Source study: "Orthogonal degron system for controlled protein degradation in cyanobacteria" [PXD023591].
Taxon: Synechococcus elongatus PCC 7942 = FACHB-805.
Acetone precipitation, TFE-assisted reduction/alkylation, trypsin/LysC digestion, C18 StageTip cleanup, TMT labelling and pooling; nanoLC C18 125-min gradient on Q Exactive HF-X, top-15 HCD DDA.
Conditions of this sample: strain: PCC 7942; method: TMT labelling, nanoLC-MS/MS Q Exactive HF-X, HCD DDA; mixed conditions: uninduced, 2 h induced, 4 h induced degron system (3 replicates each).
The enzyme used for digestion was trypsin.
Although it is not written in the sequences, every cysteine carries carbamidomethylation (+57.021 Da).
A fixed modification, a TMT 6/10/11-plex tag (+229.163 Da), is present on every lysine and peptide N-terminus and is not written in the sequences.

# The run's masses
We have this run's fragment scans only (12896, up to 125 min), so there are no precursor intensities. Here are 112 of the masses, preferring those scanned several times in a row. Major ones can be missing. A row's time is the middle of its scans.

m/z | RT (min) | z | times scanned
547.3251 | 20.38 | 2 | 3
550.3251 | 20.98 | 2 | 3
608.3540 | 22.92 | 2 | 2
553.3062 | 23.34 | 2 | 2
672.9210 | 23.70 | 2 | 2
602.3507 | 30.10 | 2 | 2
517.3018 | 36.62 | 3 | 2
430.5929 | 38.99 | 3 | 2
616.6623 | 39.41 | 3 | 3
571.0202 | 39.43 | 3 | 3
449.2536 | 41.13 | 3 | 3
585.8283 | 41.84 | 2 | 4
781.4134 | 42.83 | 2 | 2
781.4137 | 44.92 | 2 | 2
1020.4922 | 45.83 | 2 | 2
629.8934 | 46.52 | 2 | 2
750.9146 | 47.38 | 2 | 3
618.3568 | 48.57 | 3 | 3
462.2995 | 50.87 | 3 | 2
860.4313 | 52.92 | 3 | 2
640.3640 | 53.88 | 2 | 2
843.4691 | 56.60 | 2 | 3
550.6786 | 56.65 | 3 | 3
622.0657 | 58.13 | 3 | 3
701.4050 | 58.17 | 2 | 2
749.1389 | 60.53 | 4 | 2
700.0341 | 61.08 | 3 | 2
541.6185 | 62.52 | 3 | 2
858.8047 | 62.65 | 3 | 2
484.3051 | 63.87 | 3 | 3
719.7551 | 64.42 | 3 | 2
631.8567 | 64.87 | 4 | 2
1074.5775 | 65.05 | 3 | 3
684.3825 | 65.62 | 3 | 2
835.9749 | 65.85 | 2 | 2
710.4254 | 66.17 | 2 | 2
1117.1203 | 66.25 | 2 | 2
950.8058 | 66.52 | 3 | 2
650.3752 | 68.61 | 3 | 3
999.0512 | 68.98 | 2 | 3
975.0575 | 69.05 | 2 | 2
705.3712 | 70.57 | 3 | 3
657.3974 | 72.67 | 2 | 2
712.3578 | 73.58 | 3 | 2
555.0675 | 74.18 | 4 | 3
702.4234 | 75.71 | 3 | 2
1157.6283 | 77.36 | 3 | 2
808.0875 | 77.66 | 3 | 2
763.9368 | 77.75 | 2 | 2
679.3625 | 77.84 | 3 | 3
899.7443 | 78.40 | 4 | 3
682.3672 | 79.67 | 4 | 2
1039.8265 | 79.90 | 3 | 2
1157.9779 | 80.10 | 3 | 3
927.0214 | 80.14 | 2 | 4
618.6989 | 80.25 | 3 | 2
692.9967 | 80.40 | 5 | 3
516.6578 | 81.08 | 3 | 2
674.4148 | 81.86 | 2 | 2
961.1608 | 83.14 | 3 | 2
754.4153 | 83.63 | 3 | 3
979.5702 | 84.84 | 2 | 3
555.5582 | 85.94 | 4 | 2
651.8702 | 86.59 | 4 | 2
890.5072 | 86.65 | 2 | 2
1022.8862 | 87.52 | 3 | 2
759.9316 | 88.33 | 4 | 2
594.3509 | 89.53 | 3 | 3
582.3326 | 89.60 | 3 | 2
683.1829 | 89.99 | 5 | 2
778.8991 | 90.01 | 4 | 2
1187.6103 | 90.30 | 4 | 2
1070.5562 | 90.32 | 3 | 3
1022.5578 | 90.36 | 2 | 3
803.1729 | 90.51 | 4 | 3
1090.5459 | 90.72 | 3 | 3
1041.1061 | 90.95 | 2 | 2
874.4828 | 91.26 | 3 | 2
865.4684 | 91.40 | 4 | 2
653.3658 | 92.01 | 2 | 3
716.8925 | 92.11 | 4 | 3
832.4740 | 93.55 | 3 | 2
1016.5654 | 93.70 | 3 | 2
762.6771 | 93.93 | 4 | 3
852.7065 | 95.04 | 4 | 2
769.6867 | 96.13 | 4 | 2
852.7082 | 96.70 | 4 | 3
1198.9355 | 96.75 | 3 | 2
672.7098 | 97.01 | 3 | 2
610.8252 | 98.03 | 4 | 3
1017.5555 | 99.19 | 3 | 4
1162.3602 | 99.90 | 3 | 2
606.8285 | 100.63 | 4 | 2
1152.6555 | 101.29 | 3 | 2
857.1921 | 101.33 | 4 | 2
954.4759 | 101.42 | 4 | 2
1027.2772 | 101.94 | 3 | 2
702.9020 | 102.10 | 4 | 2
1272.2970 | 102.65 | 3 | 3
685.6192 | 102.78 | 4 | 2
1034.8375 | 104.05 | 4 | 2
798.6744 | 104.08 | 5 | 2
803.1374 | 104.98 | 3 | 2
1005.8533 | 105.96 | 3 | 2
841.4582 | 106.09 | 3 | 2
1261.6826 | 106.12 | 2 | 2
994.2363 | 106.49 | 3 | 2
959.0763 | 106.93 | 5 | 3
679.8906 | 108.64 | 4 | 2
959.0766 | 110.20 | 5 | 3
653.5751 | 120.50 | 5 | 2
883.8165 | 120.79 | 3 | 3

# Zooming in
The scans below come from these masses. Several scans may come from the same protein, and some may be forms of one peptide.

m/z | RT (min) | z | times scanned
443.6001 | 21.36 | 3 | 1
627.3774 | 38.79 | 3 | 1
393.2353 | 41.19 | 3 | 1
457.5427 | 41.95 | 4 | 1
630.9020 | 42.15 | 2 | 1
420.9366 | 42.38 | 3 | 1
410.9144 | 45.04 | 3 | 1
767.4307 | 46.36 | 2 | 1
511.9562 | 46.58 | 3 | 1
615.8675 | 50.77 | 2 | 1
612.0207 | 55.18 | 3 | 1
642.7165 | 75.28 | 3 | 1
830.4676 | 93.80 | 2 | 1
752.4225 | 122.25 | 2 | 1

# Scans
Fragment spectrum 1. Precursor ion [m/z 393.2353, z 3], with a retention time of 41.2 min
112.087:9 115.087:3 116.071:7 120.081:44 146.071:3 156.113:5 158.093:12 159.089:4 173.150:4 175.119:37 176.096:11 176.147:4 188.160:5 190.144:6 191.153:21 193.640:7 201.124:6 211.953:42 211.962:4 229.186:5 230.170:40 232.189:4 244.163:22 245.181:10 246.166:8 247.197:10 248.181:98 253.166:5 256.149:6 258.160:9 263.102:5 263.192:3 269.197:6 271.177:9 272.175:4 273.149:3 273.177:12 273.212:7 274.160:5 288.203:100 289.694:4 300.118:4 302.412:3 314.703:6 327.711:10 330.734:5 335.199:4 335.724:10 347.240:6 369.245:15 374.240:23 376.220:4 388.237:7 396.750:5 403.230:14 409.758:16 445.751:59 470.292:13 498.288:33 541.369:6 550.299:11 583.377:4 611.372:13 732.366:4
Annotated peaks: 175.119 (y1), 288.203 (y2), 403.230 (y3), 550.299 (y4), 193.640 (b1^2+), 258.160 (b2^2+), 314.703 (b3^2+), 388.237 (b4^2+), 445.751 (b5^2+), 158.093 (y1-NH3), 271.177 (y2-NH3), 498.288 (b2-NH3), 611.372 (b3-NH3), 263.102 (internal FD), 112.087 (imm(R-NH3)), 120.081 (imm(F)), 230.170 (tag ion)
Peptide: RELFDLR (99%)
Protein: Large ribosomal subunit protein uL29 (rpmC, Q31L15)

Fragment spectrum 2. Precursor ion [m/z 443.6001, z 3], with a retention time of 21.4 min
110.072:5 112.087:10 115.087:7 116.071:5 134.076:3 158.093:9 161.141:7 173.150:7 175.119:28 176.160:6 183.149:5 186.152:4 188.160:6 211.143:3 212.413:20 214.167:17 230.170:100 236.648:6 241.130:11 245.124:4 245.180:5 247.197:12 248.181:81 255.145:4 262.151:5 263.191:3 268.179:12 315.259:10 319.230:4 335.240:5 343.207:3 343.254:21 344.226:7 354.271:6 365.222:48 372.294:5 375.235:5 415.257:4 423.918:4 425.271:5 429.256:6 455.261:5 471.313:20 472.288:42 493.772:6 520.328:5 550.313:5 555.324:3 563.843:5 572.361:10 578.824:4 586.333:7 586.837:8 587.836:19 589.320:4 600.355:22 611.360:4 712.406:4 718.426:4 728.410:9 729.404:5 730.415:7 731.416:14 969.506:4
Annotated peaks: 175.119 (y1), 262.151 (y2), 375.235 (y3), 472.288 (y4), 236.648 (y4^2+), 365.222 (y6^2+), 493.772 (y8^2+), 343.254 (b1), 471.313 (b2), 600.355 (b3), 429.256 (b5^2+), 158.093 (y1-NH3), 245.124 (y2-NH3), 455.261 (y4-NH3), 611.360 (y5-NH3), 712.406 (y6-NH3), 969.506 (y8-NH3), 315.259 (a1), 572.361 (a3), 112.087 (imm(R-NH3)), 230.170 (tag ion)
Peptide: IQETRPLSR (99%)
Protein: Small ribosomal subunit protein uS17 (rpsQ, Q31L16)

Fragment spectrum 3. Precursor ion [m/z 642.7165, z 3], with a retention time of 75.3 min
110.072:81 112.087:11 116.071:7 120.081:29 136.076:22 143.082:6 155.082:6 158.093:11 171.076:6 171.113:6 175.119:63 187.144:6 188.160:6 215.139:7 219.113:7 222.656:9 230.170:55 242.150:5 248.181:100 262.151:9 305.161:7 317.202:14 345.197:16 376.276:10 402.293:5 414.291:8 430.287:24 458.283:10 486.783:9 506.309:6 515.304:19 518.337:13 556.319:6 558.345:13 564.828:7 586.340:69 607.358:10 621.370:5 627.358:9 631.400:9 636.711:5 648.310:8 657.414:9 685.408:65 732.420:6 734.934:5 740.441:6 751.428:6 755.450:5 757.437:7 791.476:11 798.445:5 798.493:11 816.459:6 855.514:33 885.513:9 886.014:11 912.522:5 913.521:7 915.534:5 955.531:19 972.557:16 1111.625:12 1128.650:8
Annotated peaks: 175.119 (y1), 222.656 (y3^2+), 915.534 (y8), 972.557 (y9), 486.783 (y9^2+), 1128.650 (y11), 564.828 (y11^2+), 621.370 (y12^2+), 734.934 (y15^2+), 791.476 (y16^2+), 345.197 (b1), 458.283 (b2), 515.304 (b3), 586.340 (b4), 685.408 (b5), 798.493 (b6), 855.514 (b7), 158.093 (y1-NH3), 556.319 (y4-NH3), 627.358 (y5-NH3), 740.441 (y6-NH3), 955.531 (y9-NH3), 1111.625 (y11-NH3), 317.202 (a1), 430.287 (a2), 558.345 (a4), 657.414 (a5), 636.711 (precursor-H2O^3+), 171.113 (internal LG), 187.144 (internal TL-CO), 215.139 (internal TL), 242.150 (internal LGA), 112.087 (imm(R-NH3)), 230.170 (tag ion)
Peptide: DLGAVLGVGGTLAELRR (99%)
Protein: tRNA pseudouridine synthase B (truB, Q8KIY0)

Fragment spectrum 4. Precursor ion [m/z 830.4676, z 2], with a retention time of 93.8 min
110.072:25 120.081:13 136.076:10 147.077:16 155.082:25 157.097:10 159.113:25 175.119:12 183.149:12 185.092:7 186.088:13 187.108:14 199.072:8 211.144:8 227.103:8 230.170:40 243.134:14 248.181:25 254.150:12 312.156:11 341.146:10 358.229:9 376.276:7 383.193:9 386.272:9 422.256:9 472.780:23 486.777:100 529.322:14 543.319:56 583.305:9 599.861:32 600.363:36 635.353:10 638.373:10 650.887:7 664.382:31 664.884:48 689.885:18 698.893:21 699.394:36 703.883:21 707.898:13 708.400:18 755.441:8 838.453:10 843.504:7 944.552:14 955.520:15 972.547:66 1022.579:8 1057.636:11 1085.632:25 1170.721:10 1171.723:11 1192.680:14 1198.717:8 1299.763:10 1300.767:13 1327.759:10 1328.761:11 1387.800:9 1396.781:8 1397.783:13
Annotated peaks: 147.077 (y2), 386.272 (b1), 843.504 (b5), 972.547 (b6), 486.777 (b6^2+), 1085.632 (b7), 543.319 (b7^2+), 1198.717 (b8), 599.861 (b8^2+), 1327.759 (b9), 664.382 (b9^2+), 707.898 (b10^2+), 755.441 (b4-NH3), 955.520 (b6-NH3), 1396.781 (b10-H2O), 698.893 (b10-H2O^2+), 944.552 (a6), 1057.636 (a7), 1170.721 (a8), 1299.763 (a9), 157.097 (internal VG), 159.113 (internal SV-CO), 187.108 (internal SV), 243.134 (internal EI), 230.170 (tag ion), 600.363 (b8^2+ isotope), 664.884 (b9^2+ isotope), 699.394 (b10-H2O^2+ isotope), 708.400 (b10^2+ isotope), 1171.723 (a8 isotope), 1300.767 (a9 isotope), 1328.761 (b9 isotope), 1397.783 (b10-H2O isotope)
Peptide: RWTVAEILESVGA (99%)
Protein: Small ribosomal subunit protein uS17 (rpsQ, Q31L16)

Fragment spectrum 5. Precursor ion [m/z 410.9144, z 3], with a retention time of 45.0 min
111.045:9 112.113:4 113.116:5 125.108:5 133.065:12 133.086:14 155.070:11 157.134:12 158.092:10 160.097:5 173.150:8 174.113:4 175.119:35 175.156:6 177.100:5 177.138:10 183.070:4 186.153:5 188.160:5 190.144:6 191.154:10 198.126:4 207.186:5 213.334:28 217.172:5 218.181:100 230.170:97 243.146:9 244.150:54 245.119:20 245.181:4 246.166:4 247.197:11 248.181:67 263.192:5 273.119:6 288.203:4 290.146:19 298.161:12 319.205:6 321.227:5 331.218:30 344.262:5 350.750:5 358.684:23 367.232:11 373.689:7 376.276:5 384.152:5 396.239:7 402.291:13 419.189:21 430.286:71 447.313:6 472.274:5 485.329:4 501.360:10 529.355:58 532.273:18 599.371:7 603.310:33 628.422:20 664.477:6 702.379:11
Annotated peaks: 175.119 (y1), 290.146 (y2), 419.189 (y3), 532.273 (y4), 603.310 (y5), 702.379 (y6), 331.218 (b1), 430.286 (b2), 529.355 (b3), 628.422 (b4), 158.092 (y1-NH3), 273.119 (y2-NH3), 402.291 (a2), 501.360 (a3), 230.170 (tag ion)
Peptide: TVVVAIEDR (99%)
Protein: Small ribosomal subunit protein uS17 (rpsQ, Q31L16)

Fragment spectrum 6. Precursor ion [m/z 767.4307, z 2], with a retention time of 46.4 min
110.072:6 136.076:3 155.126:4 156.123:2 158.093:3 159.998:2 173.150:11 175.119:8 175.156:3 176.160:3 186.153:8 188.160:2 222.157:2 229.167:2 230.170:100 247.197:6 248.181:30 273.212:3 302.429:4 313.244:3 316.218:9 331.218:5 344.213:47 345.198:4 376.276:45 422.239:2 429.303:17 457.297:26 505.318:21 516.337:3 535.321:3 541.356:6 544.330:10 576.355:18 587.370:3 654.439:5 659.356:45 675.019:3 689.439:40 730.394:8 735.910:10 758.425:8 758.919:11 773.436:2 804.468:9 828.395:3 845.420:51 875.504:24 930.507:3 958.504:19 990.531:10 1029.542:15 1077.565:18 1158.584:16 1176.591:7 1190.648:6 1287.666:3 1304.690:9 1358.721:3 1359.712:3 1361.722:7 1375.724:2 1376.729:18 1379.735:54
Annotated peaks: 376.276 (y1), 505.318 (y2), 576.355 (y3), 689.439 (y4), 804.468 (y5), 875.504 (y6), 990.531 (y7), 1077.565 (y8), 1190.648 (y9), 344.213 (b1), 457.297 (b2), 544.330 (b3), 659.356 (b4), 730.394 (b5), 845.420 (b6), 958.504 (b7), 1029.542 (b8), 1158.584 (b9), 828.395 (b6-NH3), 316.218 (a1), 429.303 (a2), 516.337 (a3), 930.507 (a7), 758.425 (precursor-H2O^2+), 758.919 (precursor-NH3^2+), 230.170 (tag ion)
Peptide: NLSDADLAEK (99%)
Protein: Large ribosomal subunit protein uL29 (rpmC, Q31L15)

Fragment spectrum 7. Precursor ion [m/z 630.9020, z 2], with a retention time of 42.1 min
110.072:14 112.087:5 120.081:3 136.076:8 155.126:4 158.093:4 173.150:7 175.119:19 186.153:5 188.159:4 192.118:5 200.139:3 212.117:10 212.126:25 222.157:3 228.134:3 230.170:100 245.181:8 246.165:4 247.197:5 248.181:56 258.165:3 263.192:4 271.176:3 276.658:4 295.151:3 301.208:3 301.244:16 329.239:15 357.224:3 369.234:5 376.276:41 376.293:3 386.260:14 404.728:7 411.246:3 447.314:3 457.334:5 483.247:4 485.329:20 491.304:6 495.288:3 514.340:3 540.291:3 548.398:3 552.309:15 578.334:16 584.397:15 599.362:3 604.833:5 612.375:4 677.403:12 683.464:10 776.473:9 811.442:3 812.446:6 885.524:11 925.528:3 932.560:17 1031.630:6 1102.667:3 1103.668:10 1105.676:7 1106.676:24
Annotated peaks: 376.276 (y1), 491.304 (y2), 578.334 (y3), 677.403 (y4), 776.473 (y5), 932.560 (y7), 329.239 (b1), 386.260 (b2), 485.329 (b3), 584.397 (b4), 683.464 (b5), 885.524 (b7), 301.244 (a1), 457.334 (a3), 230.170 (tag ion)
Peptide: VGVVVSDK (99%)
Protein: Small ribosomal subunit protein uS17 (rpsQ, Q31L16)

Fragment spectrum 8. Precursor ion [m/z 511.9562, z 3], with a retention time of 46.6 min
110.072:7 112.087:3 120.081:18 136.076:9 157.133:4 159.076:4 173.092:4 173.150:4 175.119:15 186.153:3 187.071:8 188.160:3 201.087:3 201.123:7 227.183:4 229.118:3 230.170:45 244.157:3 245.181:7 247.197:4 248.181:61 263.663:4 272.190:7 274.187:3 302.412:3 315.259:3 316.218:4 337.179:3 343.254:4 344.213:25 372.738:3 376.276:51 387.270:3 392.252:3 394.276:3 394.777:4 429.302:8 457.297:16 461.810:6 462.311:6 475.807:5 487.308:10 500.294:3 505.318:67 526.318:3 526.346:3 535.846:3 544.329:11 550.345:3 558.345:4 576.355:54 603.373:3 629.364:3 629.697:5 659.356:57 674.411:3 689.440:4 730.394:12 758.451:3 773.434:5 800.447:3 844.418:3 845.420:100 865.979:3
The same neutral mass as scan 6, at another charge and at about the same time. The peaks in common include that scan's b3, b4, b5, b6, y1, y2, y3 and y4.
Annotated peaks: 376.276 (y1), 505.318 (y2), 576.355 (y3), 689.440 (y4), 344.213 (b1), 457.297 (b2), 544.329 (b3), 659.356 (b4), 730.394 (b5), 845.420 (b6), 487.308 (y2-H2O), 244.157 (y2-H2O^2+), 558.345 (y3-H2O), 526.318 (b3-H2O), 316.218 (a1), 429.302 (a2), 159.076 (internal DA-CO), 173.092 (internal AE-CO), 187.071 (internal DA), 201.087 (internal AE), 201.123 (internal LS), 229.118 (internal DL), 230.170 (tag ion)
Peptide: NLSDADLAEK (99%)
Protein: Large ribosomal subunit protein uL29 (rpmC, Q31L15)

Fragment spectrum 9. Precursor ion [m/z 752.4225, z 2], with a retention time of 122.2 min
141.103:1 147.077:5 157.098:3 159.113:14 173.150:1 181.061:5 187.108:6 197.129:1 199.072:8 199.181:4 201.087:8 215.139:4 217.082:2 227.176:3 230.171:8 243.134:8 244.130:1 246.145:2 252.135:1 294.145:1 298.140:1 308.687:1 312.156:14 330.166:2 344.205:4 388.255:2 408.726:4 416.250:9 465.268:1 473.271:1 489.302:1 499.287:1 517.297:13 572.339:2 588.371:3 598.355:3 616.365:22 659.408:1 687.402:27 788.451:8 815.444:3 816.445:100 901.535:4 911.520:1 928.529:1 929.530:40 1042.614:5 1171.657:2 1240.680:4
Against scan 4, this peptide measures about 156.09 Da lighter. Recurring here: that scan's y2. Shifted by that mass: that scan's b5 to 687.402 (b4 here), b6 to 816.445 (b5 here), b7 to 929.530 (b6 here), b8 to 1042.614 (b7 here), b9 to 1171.657 (b8 here).
Annotated peaks: 147.077 (y2), 246.145 (y3), 416.250 (b1), 517.297 (b2), 616.365 (b3), 687.402 (b4), 816.445 (b5), 929.530 (b6), 1042.614 (b7), 1171.657 (b8), 499.287 (b2-H2O), 598.355 (b3-H2O), 911.520 (b6-H2O), 1240.680 (b9-H2O), 388.255 (a1), 489.302 (a2), 588.371 (a3), 659.408 (a4), 788.451 (a5), 901.535 (a6), 157.098 (internal VG), 159.113 (internal SV-CO), 187.108 (internal SV), 199.072 (internal ES-H2O), 199.181 (internal IL-CO), 201.087 (internal AE), 215.139 (internal EI-CO), 217.082 (internal ES), 227.176 (internal IL), 243.134 (internal EI), 244.130 (internal SVG), 312.156 (internal LES-H2O), 330.166 (internal LES), 230.171 (tag ion)
Peptide: WTVAEILESVGA (99%)
Protein: Small ribosomal subunit protein uS17 (rpsQ, Q31L16)

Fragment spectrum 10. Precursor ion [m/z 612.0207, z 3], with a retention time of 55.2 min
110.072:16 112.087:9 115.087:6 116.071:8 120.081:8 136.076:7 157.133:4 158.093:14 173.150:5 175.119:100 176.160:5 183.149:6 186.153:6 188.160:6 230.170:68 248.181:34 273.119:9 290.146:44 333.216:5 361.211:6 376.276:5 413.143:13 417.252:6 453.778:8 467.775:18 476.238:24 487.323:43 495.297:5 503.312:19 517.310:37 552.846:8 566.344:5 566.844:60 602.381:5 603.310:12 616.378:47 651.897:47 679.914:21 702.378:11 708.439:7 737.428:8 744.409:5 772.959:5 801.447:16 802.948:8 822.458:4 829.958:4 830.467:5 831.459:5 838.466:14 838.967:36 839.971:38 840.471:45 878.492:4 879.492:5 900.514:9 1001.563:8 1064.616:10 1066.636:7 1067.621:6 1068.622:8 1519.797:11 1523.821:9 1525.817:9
Against scan 5, this peptide measures about 603.32 Da heavier. Recurring here: scan 5's y1, y2, y5 and y6.
Annotated peaks: 175.119 (y1), 290.146 (y2), 603.310 (y5), 702.378 (y6), 801.447 (y7), 900.514 (y8), 1001.563 (y9), 679.914 (y10^2+), 737.428 (y11^2+), 361.211 (b1), 476.238 (b2), 417.252 (b3^2+), 467.775 (b4^2+), 517.310 (b5^2+), 566.844 (b6^2+), 616.378 (b7^2+), 651.897 (b8^2+), 708.439 (b9^2+), 772.959 (b10^2+), 830.467 (b11^2+), 158.093 (y1-NH3), 273.119 (y2-NH3), 333.216 (a1), 112.087 (imm(R-NH3)), 230.170 (tag ion)
Peptide: MDKTVVVAIEDR (99%)
Protein: Small ribosomal subunit protein uS17 (rpsQ, Q31L16)

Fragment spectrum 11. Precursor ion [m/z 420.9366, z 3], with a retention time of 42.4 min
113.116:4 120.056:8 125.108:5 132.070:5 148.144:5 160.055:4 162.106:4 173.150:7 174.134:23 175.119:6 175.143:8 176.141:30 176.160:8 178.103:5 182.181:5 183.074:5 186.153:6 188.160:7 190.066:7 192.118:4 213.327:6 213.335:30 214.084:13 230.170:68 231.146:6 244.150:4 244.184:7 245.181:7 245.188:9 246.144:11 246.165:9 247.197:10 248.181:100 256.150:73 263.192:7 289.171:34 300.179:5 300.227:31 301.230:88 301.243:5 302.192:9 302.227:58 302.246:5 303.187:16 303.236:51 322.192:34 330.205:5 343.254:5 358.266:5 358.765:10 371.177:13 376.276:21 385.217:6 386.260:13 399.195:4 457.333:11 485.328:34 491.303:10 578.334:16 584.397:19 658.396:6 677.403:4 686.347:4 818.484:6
Same neutral mass as scan 7, at another charge and at about the same time. Shared peaks include that scan's b2, b3, b4, y1, y2, y3 and y4.
Annotated peaks: 376.276 (y1), 491.303 (y2), 578.334 (y3), 677.403 (y4), 386.260 (b2), 485.328 (b3), 584.397 (b4), 301.243 (a1), 358.266 (a2), 457.333 (a3), 230.170 (tag ion)
Peptide: VGVVVSDK (90%)
Protein: Small ribosomal subunit protein uS17 (rpsQ, Q31L16)

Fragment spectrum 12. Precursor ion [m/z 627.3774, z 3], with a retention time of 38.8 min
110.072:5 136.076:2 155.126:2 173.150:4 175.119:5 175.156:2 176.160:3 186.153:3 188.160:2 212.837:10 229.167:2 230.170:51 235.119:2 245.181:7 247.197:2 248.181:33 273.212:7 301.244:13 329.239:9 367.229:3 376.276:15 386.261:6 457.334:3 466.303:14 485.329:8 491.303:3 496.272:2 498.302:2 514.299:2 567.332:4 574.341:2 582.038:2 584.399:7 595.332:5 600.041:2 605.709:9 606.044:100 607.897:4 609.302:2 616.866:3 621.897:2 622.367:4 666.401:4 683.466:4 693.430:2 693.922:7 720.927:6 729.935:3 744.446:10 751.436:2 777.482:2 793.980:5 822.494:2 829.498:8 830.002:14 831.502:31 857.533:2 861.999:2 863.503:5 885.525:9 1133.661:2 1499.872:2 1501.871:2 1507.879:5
Relative to scan 7, the neutral mass is about 619.32 Da heavier. Shared peaks include that scan's b1, b2, b3, b4, b5, b7, y1 and y2.
Annotated peaks: 376.276 (y1), 491.303 (y2), 498.302 (y4^2+), 329.239 (b1), 386.261 (b2), 485.329 (b3), 584.399 (b4), 683.466 (b5), 885.525 (b7), 621.897 (b8^2+), 574.341 (y3-CH4SO), 466.303 (y4-CH4SO^2+), 1133.661 (y6-CH4SO), 301.244 (a1), 457.334 (a3), 857.533 (a7), 606.044 (precursor-CH4SO^3+), 230.170 (tag ion)
Peptide: VGVVVSDKM(ox)DK (99%)
Protein: Small ribosomal subunit protein uS17 (rpsQ, Q31L16)

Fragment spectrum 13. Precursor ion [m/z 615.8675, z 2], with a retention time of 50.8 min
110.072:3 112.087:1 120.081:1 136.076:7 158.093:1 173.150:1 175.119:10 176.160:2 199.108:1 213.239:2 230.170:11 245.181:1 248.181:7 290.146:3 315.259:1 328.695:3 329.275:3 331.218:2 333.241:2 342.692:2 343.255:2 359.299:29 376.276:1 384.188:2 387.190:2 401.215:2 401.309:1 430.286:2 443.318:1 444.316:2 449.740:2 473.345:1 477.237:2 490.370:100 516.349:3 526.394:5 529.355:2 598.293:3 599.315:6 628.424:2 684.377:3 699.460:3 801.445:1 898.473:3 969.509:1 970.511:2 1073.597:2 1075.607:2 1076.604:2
The same neutral mass as scan 5, in a different charge state, but 6 min later. The peaks in common include scan 5's b1, b2, b3, b4, y1 and y2.
Annotated peaks: 175.119 (y1), 290.146 (y2), 801.445 (y7), 331.218 (b1), 430.286 (b2), 529.355 (b3), 628.424 (b4), 699.460 (b5), 158.093 (y1-NH3), 112.087 (imm(R-NH3)), 230.170 (tag ion)
Peptide: TVVVAIEDR (90%)
Protein: Small ribosomal subunit protein uS17 (rpsQ, Q31L16)

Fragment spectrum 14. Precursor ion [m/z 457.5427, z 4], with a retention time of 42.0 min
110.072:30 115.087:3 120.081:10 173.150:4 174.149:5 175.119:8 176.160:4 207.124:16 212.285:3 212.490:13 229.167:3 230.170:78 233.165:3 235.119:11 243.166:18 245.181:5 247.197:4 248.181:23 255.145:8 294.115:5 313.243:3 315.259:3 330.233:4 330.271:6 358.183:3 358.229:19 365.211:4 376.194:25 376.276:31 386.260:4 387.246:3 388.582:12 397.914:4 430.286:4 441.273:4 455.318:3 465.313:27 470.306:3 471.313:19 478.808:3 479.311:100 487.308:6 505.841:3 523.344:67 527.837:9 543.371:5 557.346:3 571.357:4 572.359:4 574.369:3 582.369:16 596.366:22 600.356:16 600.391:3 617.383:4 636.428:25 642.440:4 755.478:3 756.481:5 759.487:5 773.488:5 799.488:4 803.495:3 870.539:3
Annotated peaks: 376.276 (y1), 523.344 (y2), 636.428 (y3), 773.488 (y4), 387.246 (y4^2+), 870.539 (y5), 358.229 (b1), 471.313 (b2), 600.356 (b3), 479.311 (b4^2+), 527.837 (b5^2+), 596.366 (b6^2+), 397.914 (b6^3+), 755.478 (y4-H2O), 470.306 (b4-H2O^2+), 330.233 (a1), 572.359 (a3), 207.124 (internal PH-CO), 235.119 (internal PH), 455.318 (internal KP), 487.308 (internal EK), 600.391 (internal LEK), 110.072 (imm(H)), 120.081 (imm(F)), 230.170 (tag ion)
Peptide: QLEKPHLFK (99%)
Protein: Large ribosomal subunit protein uL29 (rpmC, Q31L15)

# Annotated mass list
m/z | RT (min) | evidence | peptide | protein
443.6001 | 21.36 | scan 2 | IQETRPLSR | rpsQ
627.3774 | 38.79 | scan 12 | VGVVVSDKM(ox)DK | rpsQ
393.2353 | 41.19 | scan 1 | RELFDLR | rpmC
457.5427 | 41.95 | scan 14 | QLEKPHLFK | rpmC
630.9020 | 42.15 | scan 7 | VGVVVSDK | rpsQ
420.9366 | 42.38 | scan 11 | VGVVVSDK | rpsQ
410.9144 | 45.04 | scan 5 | TVVVAIEDR | rpsQ
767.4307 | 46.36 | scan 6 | NLSDADLAEK | rpmC
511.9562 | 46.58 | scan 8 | NLSDADLAEK | rpmC
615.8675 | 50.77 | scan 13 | TVVVAIEDR | rpsQ
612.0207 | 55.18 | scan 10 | MDKTVVVAIEDR | rpsQ
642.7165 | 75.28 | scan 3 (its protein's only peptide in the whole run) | DLGAVLGVGGTLAELRR | truB (rests on one peptide)
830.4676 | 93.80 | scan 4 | RWTVAEILESVGA | rpsQ
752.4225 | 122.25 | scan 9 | WTVAEILESVGA | rpsQ

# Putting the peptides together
- Scans 1, 6, 8 and 14: 3 peptides of Large ribosomal subunit protein uL29 (rpmC, Q31L15). These scans cover residues 11-20, 26-32 and 39-47 of its 64 residues.
- Scans 2, 4, 5, 7, 9, 10, 11, 12 and 13: 7 peptides of Small ribosomal subunit protein uS17 (rpsQ, Q31L16). These scans cover residues 7-26, 59-67 and 70-82 of its 82 residues.